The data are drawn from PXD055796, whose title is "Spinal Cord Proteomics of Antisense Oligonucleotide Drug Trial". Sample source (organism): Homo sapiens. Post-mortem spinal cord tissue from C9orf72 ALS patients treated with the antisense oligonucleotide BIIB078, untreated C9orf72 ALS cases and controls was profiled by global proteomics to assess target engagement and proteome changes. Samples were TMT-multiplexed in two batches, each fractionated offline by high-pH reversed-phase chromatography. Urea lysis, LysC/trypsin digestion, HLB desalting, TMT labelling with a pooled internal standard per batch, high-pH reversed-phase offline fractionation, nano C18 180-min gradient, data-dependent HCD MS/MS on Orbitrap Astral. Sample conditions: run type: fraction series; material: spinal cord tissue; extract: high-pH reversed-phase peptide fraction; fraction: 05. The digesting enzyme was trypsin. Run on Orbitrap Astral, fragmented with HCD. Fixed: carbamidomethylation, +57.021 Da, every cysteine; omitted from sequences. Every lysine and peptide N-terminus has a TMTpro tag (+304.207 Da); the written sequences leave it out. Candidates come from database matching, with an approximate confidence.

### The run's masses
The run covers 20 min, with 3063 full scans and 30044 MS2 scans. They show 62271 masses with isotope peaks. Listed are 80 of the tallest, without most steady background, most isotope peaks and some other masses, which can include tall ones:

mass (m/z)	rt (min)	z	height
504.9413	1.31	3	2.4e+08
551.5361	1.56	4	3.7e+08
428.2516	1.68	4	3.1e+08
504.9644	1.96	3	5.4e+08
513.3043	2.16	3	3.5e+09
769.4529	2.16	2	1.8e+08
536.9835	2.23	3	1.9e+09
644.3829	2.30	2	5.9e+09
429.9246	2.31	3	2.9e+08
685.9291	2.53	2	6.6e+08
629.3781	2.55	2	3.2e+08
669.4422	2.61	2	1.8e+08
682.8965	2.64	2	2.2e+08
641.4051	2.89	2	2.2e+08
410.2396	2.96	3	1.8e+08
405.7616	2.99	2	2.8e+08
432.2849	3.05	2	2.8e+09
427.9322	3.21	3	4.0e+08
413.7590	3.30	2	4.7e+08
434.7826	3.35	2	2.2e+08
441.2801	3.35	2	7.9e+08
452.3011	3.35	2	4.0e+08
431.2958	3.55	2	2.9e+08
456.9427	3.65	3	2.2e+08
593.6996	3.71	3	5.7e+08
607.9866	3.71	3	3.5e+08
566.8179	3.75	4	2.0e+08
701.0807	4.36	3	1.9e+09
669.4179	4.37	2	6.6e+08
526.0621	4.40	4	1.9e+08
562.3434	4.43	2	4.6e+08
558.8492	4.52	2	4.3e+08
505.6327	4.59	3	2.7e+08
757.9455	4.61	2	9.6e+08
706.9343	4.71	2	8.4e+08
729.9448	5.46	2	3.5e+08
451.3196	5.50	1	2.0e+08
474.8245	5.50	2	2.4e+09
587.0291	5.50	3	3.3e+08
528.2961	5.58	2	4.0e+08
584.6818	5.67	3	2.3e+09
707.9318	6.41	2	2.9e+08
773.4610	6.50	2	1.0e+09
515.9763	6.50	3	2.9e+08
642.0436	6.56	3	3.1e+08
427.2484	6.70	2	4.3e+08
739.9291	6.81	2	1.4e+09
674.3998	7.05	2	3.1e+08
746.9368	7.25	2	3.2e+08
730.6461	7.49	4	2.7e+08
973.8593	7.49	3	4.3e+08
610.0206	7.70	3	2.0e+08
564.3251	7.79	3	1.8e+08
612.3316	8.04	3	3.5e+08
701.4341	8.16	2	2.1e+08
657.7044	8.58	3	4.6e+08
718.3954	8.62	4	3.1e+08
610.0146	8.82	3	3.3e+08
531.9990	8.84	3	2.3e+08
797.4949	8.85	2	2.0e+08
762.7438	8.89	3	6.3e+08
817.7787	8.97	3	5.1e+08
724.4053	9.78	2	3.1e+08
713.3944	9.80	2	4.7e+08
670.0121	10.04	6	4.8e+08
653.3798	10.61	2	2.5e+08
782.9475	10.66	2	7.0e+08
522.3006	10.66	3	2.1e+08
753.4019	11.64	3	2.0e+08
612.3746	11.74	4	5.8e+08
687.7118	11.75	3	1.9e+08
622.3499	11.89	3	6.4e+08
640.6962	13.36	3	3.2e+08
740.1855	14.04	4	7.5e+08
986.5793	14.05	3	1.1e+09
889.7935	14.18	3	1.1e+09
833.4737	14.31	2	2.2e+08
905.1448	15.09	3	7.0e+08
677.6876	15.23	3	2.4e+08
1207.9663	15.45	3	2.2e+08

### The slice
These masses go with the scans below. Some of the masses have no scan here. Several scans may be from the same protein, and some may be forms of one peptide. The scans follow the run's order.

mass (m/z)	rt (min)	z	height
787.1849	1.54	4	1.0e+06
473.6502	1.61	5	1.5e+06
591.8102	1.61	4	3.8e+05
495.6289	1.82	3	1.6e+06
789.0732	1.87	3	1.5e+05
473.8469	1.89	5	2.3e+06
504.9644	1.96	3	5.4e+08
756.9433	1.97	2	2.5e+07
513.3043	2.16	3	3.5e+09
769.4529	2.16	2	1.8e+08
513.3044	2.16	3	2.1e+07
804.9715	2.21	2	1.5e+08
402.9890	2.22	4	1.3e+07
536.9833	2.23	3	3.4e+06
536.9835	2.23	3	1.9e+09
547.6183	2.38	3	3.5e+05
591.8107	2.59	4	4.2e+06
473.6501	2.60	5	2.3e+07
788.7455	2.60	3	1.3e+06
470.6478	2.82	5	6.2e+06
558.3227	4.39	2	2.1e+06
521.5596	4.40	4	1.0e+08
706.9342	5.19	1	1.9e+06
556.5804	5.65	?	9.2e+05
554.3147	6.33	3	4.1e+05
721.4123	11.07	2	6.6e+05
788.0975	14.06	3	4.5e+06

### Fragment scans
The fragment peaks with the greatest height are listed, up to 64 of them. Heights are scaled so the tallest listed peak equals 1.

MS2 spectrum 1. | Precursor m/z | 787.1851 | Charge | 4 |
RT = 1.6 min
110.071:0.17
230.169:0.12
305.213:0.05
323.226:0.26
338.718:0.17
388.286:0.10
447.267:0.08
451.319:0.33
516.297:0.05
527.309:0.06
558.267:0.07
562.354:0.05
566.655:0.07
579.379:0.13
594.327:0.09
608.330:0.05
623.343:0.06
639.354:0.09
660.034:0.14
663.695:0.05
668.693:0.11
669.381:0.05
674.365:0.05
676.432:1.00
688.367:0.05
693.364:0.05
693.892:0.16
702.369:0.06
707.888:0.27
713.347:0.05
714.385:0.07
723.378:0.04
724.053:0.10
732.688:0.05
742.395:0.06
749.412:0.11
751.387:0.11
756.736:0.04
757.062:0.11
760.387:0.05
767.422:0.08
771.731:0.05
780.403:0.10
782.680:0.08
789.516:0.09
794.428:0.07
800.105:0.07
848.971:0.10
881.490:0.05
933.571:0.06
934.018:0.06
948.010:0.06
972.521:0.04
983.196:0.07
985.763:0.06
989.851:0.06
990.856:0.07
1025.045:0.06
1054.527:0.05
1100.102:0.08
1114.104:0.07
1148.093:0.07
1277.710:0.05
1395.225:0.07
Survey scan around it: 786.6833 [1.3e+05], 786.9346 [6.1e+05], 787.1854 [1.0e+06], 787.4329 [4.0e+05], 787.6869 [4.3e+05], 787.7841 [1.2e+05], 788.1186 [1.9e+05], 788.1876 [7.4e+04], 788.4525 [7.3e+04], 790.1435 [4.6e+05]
Fragment annotation:
y1 +K: 451.319
y2 +Q: 579.379
y3 +P: 676.432
y3^2: 338.718
y4 +L: 789.516
y6 +GS: 933.571
y14^2: 934.018
y15^3 +H: 668.693
b5^2: 527.309
b7 +SH: 1277.710
b7^2: 639.354
b8^2 +H: 707.888
b16^3: 756.736
y2-NH3: 562.354
imm. H: 110.071
intact tag: 305.213
Putative IDs:
1) GSGKDSHHPARTAHYGSLPQK selected as M+2 (90%)
Protein: Myelin basic protein (MBP, P02686)

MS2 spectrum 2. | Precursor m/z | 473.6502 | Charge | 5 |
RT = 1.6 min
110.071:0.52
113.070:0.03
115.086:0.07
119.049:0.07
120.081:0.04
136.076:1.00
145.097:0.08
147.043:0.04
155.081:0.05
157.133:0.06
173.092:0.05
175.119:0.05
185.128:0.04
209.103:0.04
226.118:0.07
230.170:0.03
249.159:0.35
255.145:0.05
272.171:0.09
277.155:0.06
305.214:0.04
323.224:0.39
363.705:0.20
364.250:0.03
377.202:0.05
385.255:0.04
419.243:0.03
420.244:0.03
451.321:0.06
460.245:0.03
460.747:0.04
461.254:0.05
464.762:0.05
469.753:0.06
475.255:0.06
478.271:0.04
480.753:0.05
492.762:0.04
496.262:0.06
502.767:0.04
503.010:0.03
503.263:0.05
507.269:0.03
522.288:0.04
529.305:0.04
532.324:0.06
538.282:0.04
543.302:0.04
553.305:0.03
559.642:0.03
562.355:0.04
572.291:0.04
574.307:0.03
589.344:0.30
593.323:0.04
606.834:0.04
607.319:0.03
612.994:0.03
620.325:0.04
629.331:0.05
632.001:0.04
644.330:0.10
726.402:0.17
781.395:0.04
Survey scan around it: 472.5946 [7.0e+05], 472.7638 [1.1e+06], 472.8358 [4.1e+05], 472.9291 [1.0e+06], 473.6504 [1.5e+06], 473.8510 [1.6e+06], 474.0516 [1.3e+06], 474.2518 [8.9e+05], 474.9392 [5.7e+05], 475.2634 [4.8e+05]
Fragment annotation:
y1 +R: 175.119
y2 +P: 272.171
y3 +L: 385.255
y4 +F: 532.324
y5 +G: 589.344
y6 +H: 726.402
y6^2: 363.705
y2-NH3: 255.145
int. AT-CO: 145.097
int. AT-H2O: 155.081
int. LA-CO: 157.133
int. AT: 173.092
int. LA: 185.128
int. HA: 209.103
imm. H: 110.071
imm. F: 120.081
imm. Y: 136.076
intact tag: 305.214
Putative IDs:
1) YLATASTM[+15.9949]DHARHGFLPR (90%)
Protein: Myelin basic protein (MBP, P02686)

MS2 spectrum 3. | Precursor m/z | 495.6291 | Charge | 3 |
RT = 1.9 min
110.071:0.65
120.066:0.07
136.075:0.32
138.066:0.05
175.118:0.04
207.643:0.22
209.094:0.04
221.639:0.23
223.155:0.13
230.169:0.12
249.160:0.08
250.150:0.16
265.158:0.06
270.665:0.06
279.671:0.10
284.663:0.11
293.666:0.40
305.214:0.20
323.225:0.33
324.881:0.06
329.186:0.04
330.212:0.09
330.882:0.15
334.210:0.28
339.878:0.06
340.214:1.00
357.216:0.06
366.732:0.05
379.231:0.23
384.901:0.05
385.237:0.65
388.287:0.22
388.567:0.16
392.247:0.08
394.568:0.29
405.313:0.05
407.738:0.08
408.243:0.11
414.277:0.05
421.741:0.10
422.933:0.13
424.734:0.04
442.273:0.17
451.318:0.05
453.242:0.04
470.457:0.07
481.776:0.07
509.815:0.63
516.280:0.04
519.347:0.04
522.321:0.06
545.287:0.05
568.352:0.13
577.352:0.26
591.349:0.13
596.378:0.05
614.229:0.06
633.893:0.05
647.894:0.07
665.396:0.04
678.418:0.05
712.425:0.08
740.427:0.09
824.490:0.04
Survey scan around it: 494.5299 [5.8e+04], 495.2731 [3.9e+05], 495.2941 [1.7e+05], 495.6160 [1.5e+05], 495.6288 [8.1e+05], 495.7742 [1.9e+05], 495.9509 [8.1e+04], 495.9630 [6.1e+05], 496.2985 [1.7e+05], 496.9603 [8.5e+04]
Fragment annotation:
y1 +T: 120.066
b1 +H: 442.273
b1^2: 221.639
b2^2 +G: 250.150
b3^2 +S: 293.666
b4^2 +K: 509.815
b5^2 +Y: 591.349
b6^2 +L: 647.894
b3-H2O^2: 284.663
a1: 414.277
int. GSKY: 740.427
imm. H: 110.071
imm. Y: 136.075
intact tag: 305.214
Putative IDs:
1) HGSKYLAT (99%)
Protein: Myelin basic protein (MBP, P02686)

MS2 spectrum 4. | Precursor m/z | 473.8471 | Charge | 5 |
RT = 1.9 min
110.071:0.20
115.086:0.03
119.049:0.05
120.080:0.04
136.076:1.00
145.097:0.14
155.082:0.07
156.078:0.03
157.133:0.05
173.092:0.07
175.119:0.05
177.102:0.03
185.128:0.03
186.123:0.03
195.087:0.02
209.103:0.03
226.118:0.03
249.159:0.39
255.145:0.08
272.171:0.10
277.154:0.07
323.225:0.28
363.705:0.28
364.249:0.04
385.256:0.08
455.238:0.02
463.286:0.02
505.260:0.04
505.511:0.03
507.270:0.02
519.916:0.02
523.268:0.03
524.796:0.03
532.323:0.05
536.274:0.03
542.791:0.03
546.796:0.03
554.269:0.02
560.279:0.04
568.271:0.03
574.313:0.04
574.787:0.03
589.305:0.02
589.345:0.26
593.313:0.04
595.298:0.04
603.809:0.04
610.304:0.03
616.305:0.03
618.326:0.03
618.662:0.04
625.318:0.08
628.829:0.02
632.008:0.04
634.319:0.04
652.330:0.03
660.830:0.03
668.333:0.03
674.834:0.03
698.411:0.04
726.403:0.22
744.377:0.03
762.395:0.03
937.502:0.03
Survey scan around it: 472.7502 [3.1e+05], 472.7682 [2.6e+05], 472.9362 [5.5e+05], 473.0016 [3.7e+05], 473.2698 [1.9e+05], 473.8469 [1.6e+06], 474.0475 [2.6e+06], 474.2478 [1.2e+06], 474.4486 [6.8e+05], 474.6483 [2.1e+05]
Fragment annotation:
y1 +R: 175.119
y2 +P: 272.171
y3 +L: 385.256
y4 +F: 532.323
y5 +G: 589.345
y6 +H: 726.403
y6^2: 363.705
y10^2: 603.809
y2-NH3: 255.145
y8-NH3: 937.502
y10-NH3^2: 595.298
int. AT-CO: 145.097
int. AT-H2O: 155.082
int. LA-CO: 157.133
int. AT: 173.092
int. LA: 185.128
int. HG: 195.087
int. HA: 209.103
int. HGFL: 455.238
imm. H: 110.071
imm. F: 120.080
imm. Y: 136.076
Putative IDs:
1) YLATASTM[+15.9949]DHAR[+0.9840]HGFLPR (40%)
2) other (60%)
Protein: Myelin basic protein (MBP, P02686), if the peptide is right

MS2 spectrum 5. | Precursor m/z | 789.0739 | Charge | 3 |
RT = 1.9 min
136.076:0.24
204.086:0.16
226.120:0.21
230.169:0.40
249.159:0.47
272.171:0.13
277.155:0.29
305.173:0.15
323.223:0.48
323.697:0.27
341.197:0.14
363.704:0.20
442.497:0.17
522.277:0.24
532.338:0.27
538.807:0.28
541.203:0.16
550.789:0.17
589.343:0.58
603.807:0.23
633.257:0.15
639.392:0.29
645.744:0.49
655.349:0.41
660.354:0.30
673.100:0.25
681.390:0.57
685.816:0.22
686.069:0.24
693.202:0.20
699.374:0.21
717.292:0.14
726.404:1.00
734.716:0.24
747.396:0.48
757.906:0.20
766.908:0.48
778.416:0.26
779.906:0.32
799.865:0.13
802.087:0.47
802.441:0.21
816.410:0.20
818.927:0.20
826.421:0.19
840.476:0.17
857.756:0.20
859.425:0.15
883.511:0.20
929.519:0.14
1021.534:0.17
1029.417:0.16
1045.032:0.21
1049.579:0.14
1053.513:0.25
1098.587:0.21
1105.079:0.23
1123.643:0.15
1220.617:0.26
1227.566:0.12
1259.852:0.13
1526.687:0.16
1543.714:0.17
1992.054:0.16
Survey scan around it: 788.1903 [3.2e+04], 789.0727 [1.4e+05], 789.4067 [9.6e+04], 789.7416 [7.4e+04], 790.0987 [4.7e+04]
Fragment annotation: nothing assigned
Putative IDs: unidentified

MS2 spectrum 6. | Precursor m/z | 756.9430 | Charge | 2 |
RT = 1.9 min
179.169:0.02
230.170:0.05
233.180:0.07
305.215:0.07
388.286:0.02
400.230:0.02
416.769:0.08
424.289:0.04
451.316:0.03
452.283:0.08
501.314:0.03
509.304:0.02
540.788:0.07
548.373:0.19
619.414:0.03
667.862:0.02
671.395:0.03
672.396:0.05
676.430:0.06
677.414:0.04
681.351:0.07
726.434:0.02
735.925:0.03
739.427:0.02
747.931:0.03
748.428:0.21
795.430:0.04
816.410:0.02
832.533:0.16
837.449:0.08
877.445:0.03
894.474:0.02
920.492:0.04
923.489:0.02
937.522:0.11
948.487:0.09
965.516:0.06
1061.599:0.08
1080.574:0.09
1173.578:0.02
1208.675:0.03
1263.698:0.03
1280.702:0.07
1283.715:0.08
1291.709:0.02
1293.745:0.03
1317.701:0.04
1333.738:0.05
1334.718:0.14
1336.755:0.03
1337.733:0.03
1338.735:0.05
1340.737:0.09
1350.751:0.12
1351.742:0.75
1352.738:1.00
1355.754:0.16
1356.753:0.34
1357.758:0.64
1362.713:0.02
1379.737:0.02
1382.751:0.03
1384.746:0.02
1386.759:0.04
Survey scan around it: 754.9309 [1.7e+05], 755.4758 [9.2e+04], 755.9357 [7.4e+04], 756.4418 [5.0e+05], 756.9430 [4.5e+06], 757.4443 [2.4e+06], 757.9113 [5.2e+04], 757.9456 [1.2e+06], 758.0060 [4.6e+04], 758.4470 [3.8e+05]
Fragment annotation:
y1 +K: 451.316
y2 +P: 548.373
y3 +A: 619.414
y4 +G: 676.430
y5 +R: 832.533
y5^2: 416.769
y8 +GGD: 1061.599
b1 +F: 452.283
b2 +G: 509.304
b4 +GD: 681.351
b5 +R: 837.449
b6 +G: 894.474
b7 +A: 965.516
b6-NH3: 877.445
b7-NH3: 948.487
a1: 424.289
a7: 937.522
prec-H2O^2: 747.931
prec-NH3^2: 748.428
intact tag: 305.215
Putative IDs:
1) FGGDRGAPK (99%)
Protein: Myelin basic protein (MBP, P02686)

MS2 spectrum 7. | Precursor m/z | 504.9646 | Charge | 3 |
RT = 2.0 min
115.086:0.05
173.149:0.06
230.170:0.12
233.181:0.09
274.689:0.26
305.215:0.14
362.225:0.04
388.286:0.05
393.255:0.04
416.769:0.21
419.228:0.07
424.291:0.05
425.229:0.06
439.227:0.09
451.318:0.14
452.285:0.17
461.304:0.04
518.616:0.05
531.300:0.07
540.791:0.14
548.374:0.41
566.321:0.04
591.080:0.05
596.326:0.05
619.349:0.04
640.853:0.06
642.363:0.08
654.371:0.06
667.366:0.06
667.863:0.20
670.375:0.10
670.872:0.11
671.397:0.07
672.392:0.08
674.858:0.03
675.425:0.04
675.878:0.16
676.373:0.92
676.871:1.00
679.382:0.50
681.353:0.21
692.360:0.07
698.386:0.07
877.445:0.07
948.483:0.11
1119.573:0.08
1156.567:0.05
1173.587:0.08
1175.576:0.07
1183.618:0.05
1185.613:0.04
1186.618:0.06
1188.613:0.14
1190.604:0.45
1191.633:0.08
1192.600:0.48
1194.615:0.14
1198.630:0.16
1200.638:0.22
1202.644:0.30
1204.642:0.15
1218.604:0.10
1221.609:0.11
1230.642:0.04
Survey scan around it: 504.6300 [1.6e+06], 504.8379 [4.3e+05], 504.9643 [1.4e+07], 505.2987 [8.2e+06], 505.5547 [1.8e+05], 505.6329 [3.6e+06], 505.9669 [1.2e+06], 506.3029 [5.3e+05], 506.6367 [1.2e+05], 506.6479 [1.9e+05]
Same neutral mass as scan 6, in a different charge state and at about the same time. Shared peaks include scan 6's b1, b4, y1, y2 and y5^2.
Fragment annotation:
y1 +K: 451.318
y2 +P: 548.374
y2^2: 274.689
y5^2 +RGA: 416.769
y8^2 +GGD: 531.300
b1 +F: 452.285
b3 +GG: 566.321
b4 +D: 681.353
b5^2 +R: 419.228
b6-NH3: 877.445
b6-NH3^2: 439.227
b7-NH3: 948.483
a1: 424.291
intact tag: 305.215
Putative IDs:
1) FGGDRGAPK (99%)
Protein: Myelin basic protein (MBP, P02686)

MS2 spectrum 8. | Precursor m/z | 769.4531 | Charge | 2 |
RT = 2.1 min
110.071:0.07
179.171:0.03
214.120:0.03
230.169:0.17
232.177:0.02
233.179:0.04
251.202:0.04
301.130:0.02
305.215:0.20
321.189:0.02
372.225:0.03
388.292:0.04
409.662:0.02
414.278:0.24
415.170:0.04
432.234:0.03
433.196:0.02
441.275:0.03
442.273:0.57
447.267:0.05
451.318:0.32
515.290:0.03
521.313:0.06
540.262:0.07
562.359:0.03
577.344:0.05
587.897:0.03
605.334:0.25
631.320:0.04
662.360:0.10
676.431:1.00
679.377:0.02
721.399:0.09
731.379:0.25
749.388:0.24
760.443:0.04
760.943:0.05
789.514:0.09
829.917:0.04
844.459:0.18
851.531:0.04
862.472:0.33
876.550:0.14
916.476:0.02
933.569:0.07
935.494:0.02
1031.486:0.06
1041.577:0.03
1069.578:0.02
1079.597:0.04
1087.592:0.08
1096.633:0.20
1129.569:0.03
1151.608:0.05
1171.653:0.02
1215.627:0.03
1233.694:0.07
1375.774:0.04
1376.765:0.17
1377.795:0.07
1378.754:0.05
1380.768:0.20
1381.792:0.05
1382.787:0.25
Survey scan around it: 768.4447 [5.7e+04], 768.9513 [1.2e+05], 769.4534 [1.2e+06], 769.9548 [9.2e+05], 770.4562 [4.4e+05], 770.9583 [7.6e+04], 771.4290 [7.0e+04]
Fragment annotation:
y1 +K: 451.318
y3 +PQ: 676.431
y4 +L: 789.514
y5 +S: 876.550
y6 +G: 933.569
y7 +Y: 1096.633
b1 +H: 442.273
b2 +Y: 605.334
b3 +G: 662.360
b4 +S: 749.388
b5 +L: 862.472
b7 +PQ: 1087.592
y2-NH3: 562.359
y7-NH3: 1079.597
b4-H2O: 731.379
b5-H2O: 844.459
b7-H2O: 1069.578
a1: 414.278
a2: 577.344
a4: 721.399
prec-H2O^2: 760.443
prec-NH3^2: 760.943
imm. H: 110.071
intact tag: 305.215
Putative IDs:
1) HYGSLPQK (99%)
Protein: Myelin basic protein (MBP, P02686)

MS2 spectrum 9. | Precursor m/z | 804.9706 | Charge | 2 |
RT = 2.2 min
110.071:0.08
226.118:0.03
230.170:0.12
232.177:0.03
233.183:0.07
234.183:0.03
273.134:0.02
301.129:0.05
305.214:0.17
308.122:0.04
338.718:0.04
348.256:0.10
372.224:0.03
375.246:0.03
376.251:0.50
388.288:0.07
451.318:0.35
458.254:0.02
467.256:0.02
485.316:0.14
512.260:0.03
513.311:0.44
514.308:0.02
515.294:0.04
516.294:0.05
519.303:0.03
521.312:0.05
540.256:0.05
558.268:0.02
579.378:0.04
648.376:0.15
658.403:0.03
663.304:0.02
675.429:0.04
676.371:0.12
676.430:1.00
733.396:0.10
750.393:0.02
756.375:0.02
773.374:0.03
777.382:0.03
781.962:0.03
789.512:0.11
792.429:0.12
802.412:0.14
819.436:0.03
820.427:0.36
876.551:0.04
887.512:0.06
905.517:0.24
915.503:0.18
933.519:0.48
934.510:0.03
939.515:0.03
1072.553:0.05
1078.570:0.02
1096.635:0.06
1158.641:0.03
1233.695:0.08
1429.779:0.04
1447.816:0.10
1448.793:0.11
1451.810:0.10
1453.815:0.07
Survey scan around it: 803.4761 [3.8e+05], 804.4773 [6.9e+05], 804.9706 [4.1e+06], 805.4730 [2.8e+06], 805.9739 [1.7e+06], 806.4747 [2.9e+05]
Relative to scan 8, this peptide measures about 71.04 Da heavier. The peaks in common include that scan's y1, y3, y4, y5 and y7. Moved by the same mass: scan 8's b1 to 513.311 (b2 here), b2 to 676.371 (b3 here), b3 to 733.396 (b4 here), b4 to 820.427 (b5 here), b5 to 933.519 (b6 here).
Fragment annotation:
y1 +K: 451.318
y2 +Q: 579.378
y3 +P: 676.430
y4 +L: 789.512
y5 +S: 876.551
y7 +YG: 1096.635
y8 +H: 1233.695
b1 +A: 376.251
b2 +H: 513.311
b3 +Y: 676.371
b4 +G: 733.396
b5 +S: 820.427
b6 +L: 933.519
b6^2: 467.256
b8 +PQ: 1158.641
b5-H2O: 802.412
b6-H2O: 915.503
b6-H2O^2: 458.254
a1: 348.256
a2: 485.316
a3: 648.376
a5: 792.429
a6: 905.517
int. PQ: 226.118
int. HY-CO: 273.134
int. HY: 301.129
int. YGS: 308.122
imm. H: 110.071
intact tag: 305.214
Putative IDs:
1) AHYGSLPQK (99%)
Protein: Myelin basic protein (MBP, P02686)

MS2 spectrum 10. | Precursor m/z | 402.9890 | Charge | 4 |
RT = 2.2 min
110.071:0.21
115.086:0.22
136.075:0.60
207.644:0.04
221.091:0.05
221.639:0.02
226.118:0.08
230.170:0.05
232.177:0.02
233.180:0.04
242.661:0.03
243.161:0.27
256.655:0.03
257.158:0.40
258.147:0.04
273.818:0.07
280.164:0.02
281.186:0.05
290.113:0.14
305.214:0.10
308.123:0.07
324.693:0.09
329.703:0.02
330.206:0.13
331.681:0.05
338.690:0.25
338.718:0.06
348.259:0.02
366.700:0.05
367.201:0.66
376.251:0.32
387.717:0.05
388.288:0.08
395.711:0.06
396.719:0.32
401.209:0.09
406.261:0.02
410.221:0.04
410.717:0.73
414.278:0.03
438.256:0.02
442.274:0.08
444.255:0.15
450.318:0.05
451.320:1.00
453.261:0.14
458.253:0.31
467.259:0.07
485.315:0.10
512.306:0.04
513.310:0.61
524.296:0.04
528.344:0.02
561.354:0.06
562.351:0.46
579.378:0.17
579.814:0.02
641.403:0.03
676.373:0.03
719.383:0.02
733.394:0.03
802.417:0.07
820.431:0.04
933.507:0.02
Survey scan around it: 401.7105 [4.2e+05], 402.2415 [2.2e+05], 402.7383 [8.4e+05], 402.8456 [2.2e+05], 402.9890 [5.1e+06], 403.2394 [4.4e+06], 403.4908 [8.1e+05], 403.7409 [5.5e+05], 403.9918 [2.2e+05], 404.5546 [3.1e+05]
The same neutral mass as scan 9, at another charge and at about the same time. Recurring here: scan 9's b2, b3, b4, b5, b6, b6^2, y1 and y2.
Fragment annotation:
y1 +K: 451.320
y2 +Q: 579.378
y3^2 +P: 338.718
b1 +A: 376.251
b2 +H: 513.310
b2^2: 257.158
b3 +Y: 676.373
b3^2: 338.690
b4 +G: 733.394
b4^2: 367.201
b5 +S: 820.431
b5^2: 410.717
b6 +L: 933.507
b6^2: 467.259
b8^2 +PQ: 579.814
y2-NH3: 562.351
y3-NH3^2: 330.206
b5-H2O: 802.417
b6-H2O^2: 458.253
a1: 348.259
a2: 485.315
int. YG: 221.091
int. PQ: 226.118
int. GSL: 258.147
int. YGS-H2O: 290.113
int. YGS: 308.123
imm. H: 110.071
imm. Y: 136.075
intact tag: 305.214
Putative IDs:
1) AHYGSLPQK (99%)
Protein: Myelin basic protein (MBP, P02686)

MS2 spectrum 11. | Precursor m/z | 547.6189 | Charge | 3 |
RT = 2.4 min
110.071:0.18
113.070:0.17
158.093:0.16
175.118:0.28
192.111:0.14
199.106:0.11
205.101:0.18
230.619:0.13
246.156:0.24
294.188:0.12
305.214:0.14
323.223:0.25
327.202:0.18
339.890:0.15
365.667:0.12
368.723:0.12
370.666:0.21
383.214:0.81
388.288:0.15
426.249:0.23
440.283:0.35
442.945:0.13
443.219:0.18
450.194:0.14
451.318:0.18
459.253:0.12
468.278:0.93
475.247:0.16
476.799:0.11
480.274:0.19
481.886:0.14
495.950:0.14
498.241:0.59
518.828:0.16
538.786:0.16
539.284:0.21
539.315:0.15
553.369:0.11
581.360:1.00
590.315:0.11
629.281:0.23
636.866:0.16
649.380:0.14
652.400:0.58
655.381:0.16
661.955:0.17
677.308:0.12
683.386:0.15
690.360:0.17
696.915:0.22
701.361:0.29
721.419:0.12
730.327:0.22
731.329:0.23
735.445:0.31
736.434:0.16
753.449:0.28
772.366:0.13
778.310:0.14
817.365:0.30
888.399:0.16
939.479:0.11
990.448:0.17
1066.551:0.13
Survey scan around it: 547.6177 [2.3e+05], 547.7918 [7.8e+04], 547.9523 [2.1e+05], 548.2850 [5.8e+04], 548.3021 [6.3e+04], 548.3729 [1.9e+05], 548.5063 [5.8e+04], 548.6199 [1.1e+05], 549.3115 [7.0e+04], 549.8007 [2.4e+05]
Fragment annotation:
y1 +R: 175.118
y2 +A: 246.156
y3 +H: 383.214
y3^2: 192.111
y4 +D: 498.241
y5 +M: 629.281
y6 +T: 730.327
y6^2: 365.667
y7 +S: 817.365
y8 +A: 888.399
b1 +Y: 468.278
b2 +L: 581.360
b3 +A: 652.400
b4 +T: 753.449
y1-NH3: 158.093
a1: 440.283
a2: 553.369
imm. H: 110.071
intact tag: 305.214
Putative IDs:
1) YLATASTMDHAR (99%)
Protein: Myelin basic protein (MBP, P02686)

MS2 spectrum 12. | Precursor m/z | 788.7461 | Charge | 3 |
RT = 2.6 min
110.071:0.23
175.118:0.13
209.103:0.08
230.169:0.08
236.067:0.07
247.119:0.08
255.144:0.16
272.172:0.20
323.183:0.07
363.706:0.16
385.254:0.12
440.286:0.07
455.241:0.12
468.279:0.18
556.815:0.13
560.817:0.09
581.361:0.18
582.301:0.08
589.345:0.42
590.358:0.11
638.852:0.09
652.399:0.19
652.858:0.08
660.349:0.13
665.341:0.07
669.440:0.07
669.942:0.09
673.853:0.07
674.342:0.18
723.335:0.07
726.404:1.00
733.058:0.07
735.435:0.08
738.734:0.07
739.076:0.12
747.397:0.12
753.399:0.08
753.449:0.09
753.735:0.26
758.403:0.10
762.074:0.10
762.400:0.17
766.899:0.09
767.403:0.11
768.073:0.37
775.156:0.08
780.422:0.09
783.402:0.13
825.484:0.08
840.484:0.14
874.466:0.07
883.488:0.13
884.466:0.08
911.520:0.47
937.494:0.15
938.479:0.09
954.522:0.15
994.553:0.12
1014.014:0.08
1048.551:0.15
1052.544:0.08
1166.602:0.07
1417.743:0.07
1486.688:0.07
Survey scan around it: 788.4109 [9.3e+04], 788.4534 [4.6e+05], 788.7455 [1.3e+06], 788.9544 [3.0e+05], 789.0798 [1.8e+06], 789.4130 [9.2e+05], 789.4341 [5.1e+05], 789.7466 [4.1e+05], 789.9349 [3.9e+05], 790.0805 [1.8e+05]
The same neutral mass as scan 2, in a different charge state. Shared peaks include that scan's y1, y2, y3, y5, y6 and y6^2.
Fragment annotation:
y1 +R: 175.118
y2 +P: 272.172
y3 +L: 385.254
y5 +GF: 589.345
y6 +H: 726.404
y6^2: 363.706
b1 +Y: 468.279
b2 +L: 581.361
b3 +A: 652.399
b4 +T: 753.449
b6 +AS: 911.520
y2-NH3: 255.144
b4-H2O: 735.435
b7-H2O: 994.553
a1: 440.286
int. HA: 209.103
int. HGFL: 455.241
imm. H: 110.071
Putative IDs:
1) YLATASTM[+15.9949]DHARHGFLPR (99%)
Protein: Myelin basic protein (MBP, P02686)

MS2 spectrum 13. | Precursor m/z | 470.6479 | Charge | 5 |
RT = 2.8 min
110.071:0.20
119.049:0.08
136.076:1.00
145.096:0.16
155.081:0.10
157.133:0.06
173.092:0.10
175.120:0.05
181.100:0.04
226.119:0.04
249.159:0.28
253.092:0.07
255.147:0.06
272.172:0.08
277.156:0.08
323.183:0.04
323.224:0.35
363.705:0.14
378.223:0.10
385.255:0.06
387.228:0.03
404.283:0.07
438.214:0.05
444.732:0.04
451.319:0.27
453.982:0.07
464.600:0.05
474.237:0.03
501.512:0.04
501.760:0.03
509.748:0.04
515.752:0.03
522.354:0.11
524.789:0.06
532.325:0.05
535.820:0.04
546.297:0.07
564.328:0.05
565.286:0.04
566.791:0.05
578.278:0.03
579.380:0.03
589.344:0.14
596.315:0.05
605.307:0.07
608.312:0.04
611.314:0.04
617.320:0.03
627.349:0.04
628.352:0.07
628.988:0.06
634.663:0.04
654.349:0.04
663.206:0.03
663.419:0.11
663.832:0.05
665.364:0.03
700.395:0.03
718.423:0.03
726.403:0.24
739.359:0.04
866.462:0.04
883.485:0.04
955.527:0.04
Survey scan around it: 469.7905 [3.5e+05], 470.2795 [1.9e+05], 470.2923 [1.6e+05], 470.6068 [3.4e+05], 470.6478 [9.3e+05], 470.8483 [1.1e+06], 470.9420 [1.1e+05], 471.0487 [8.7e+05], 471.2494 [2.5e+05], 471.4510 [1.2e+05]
Fragment annotation:
y1 +R: 175.120
y2 +P: 272.172
y3 +L: 385.255
y4 +F: 532.325
y5 +G: 589.344
y6 +H: 726.403
y6^2: 363.705
y7 +R[+0.9840]: 883.485
y9^2 +HA: 546.297
y2-NH3: 255.147
y7-NH3: 866.462
imm. H: 110.071
imm. Y: 136.076
Putative IDs:
1) YLATASTMDHAR[+0.9840]HGFLPR (40%)
2) other (60%)
Protein: Myelin basic protein (MBP, P02686), if the peptide is right

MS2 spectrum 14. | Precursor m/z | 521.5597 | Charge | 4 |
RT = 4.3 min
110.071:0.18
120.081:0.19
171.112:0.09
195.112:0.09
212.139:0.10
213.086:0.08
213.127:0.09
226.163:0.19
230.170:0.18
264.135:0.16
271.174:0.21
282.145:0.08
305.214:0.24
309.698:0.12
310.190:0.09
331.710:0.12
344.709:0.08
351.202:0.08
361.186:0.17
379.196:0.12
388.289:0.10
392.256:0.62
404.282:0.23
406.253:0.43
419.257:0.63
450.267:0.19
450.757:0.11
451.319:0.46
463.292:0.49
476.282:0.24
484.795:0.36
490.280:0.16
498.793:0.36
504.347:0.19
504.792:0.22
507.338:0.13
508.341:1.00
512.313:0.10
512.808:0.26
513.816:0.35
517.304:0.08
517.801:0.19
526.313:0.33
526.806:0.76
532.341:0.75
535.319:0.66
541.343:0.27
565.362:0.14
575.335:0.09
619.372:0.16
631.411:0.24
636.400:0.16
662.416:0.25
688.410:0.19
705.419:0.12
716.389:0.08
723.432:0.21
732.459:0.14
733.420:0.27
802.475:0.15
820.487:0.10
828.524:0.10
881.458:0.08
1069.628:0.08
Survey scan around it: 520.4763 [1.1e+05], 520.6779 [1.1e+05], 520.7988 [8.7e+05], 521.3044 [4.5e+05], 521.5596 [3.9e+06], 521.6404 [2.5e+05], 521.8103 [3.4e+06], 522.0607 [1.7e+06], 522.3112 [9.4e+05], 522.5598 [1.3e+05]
Fragment annotation: nothing assigned
Putative IDs: no confident match

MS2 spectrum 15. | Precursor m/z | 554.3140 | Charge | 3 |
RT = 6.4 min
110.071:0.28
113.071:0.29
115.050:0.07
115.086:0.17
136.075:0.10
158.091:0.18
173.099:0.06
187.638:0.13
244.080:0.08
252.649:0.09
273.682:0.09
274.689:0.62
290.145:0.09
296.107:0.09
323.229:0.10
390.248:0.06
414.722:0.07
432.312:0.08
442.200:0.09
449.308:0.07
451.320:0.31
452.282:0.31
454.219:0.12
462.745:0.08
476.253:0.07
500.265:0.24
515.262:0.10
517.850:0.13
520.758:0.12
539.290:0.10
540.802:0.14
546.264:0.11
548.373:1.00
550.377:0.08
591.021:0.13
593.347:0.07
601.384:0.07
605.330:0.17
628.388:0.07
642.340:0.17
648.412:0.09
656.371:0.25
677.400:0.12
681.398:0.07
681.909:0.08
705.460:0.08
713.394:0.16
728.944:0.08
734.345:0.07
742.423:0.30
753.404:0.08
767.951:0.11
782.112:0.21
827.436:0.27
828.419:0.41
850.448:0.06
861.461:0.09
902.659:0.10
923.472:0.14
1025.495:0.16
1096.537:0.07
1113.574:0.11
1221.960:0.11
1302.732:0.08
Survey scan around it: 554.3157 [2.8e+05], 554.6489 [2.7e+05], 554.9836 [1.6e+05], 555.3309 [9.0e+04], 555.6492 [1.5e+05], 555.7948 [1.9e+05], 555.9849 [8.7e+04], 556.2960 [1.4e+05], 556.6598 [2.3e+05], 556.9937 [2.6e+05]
Relative to scan 7, this peptide measures about 148.05 Da heavier. The peaks in common include scan 7's b1, y1, y2 and y2^2. Shifted by that mass, divided by the ion's charge: scan 7's y8^2 to 605.330 (y9^2 here).
Fragment annotation:
y1 +K: 451.320
y2 +P: 548.373
y2^2: 274.689
y9^2: 605.330
b1 +F: 452.282
b3 +FG: 656.371
b4 +G: 713.394
b5 +D: 828.419
b7-NH3: 1025.495
b8-NH3: 1096.537
Putative IDs:
1) FFGGDR[+0.9840]GAPK (85%)
2) other (15%)
Protein: Myelin basic protein (MBP, P02686)

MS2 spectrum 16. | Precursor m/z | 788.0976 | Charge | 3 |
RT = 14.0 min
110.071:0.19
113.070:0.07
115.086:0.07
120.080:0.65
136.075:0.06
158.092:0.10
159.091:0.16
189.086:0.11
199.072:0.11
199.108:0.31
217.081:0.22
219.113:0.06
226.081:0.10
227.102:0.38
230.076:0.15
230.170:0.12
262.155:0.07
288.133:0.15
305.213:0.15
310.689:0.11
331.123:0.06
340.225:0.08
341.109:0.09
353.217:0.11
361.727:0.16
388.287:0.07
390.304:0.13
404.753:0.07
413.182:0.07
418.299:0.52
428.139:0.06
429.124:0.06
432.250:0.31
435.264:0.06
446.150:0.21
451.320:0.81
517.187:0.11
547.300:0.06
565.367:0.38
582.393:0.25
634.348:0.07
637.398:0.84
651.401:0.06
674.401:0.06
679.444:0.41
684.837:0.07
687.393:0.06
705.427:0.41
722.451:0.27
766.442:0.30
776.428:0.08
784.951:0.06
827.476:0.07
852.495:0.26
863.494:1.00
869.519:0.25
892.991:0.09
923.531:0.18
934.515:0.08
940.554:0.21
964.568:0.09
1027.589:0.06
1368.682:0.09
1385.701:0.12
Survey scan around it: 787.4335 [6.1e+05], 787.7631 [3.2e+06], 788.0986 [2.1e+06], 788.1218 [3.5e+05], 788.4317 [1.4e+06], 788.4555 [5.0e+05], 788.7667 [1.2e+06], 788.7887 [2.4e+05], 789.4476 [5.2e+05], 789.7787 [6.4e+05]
Fragment annotation:
y1 +K: 451.320
b1 +L: 418.299
b2 +F: 565.367
b4^2 +SR: 404.753
b5 +D: 923.531
a1: 390.304
int. DNT: 331.123
imm. F: 120.080
intact tag: 305.213
Putative IDs:
1) LFSRDAPGREDNTFK selected as M+1 (40%)
2) other (60%)
Protein: Myelin basic protein (MBP, P02686), if the peptide is right

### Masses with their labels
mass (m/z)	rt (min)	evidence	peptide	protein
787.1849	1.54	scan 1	GSGKDSHHPARTAHYGSLPQK selected as M+2	MBP
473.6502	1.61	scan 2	YLATASTM[+15.9949]DHARHGFLPR	MBP
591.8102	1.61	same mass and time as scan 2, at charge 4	YLATASTM[+15.9949]DHARHGFLPR	MBP
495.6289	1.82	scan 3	HGSKYLAT	MBP
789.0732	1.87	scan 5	unknown	-
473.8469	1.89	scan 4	YLATASTM[+15.9949]DHAR[+0.9840]HGFLPR (only a guess)	MBP, if the peptide is right
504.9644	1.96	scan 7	FGGDRGAPK	MBP
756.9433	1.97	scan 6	FGGDRGAPK	MBP
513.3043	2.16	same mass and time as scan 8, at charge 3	HYGSLPQK	MBP
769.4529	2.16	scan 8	HYGSLPQK	MBP
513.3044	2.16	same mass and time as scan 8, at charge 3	HYGSLPQK	MBP
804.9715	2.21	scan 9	AHYGSLPQK	MBP
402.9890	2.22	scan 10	AHYGSLPQK	MBP
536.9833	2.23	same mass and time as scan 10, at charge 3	AHYGSLPQK	MBP
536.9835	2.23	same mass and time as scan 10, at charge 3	AHYGSLPQK	MBP
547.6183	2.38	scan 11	YLATASTMDHAR	MBP
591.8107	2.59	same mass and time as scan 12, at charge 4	YLATASTM[+15.9949]DHARHGFLPR	MBP
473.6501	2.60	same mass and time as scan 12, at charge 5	YLATASTM[+15.9949]DHARHGFLPR	MBP
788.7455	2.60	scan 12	YLATASTM[+15.9949]DHARHGFLPR	MBP
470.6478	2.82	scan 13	YLATASTMDHAR[+0.9840]HGFLPR (only a guess)	MBP, if the peptide is right
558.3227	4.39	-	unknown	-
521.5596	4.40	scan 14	unknown	-
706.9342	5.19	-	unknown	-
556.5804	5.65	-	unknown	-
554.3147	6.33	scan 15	FFGGDR[+0.9840]GAPK	MBP
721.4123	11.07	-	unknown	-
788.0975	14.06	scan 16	LFSRDAPGREDNTFK selected as M+1 (only a guess)	MBP, if the peptide is right

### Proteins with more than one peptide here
- Scans 1, 2, 3, 6, 7, 8, 9, 10, 11, 12 and 15: 8 peptides of Myelin basic protein (MBP, P02686). These scans cover residues 144-165, 178-187 and 189-209 of its 304 residues. Scans 4, 13 and 16 may belong here too.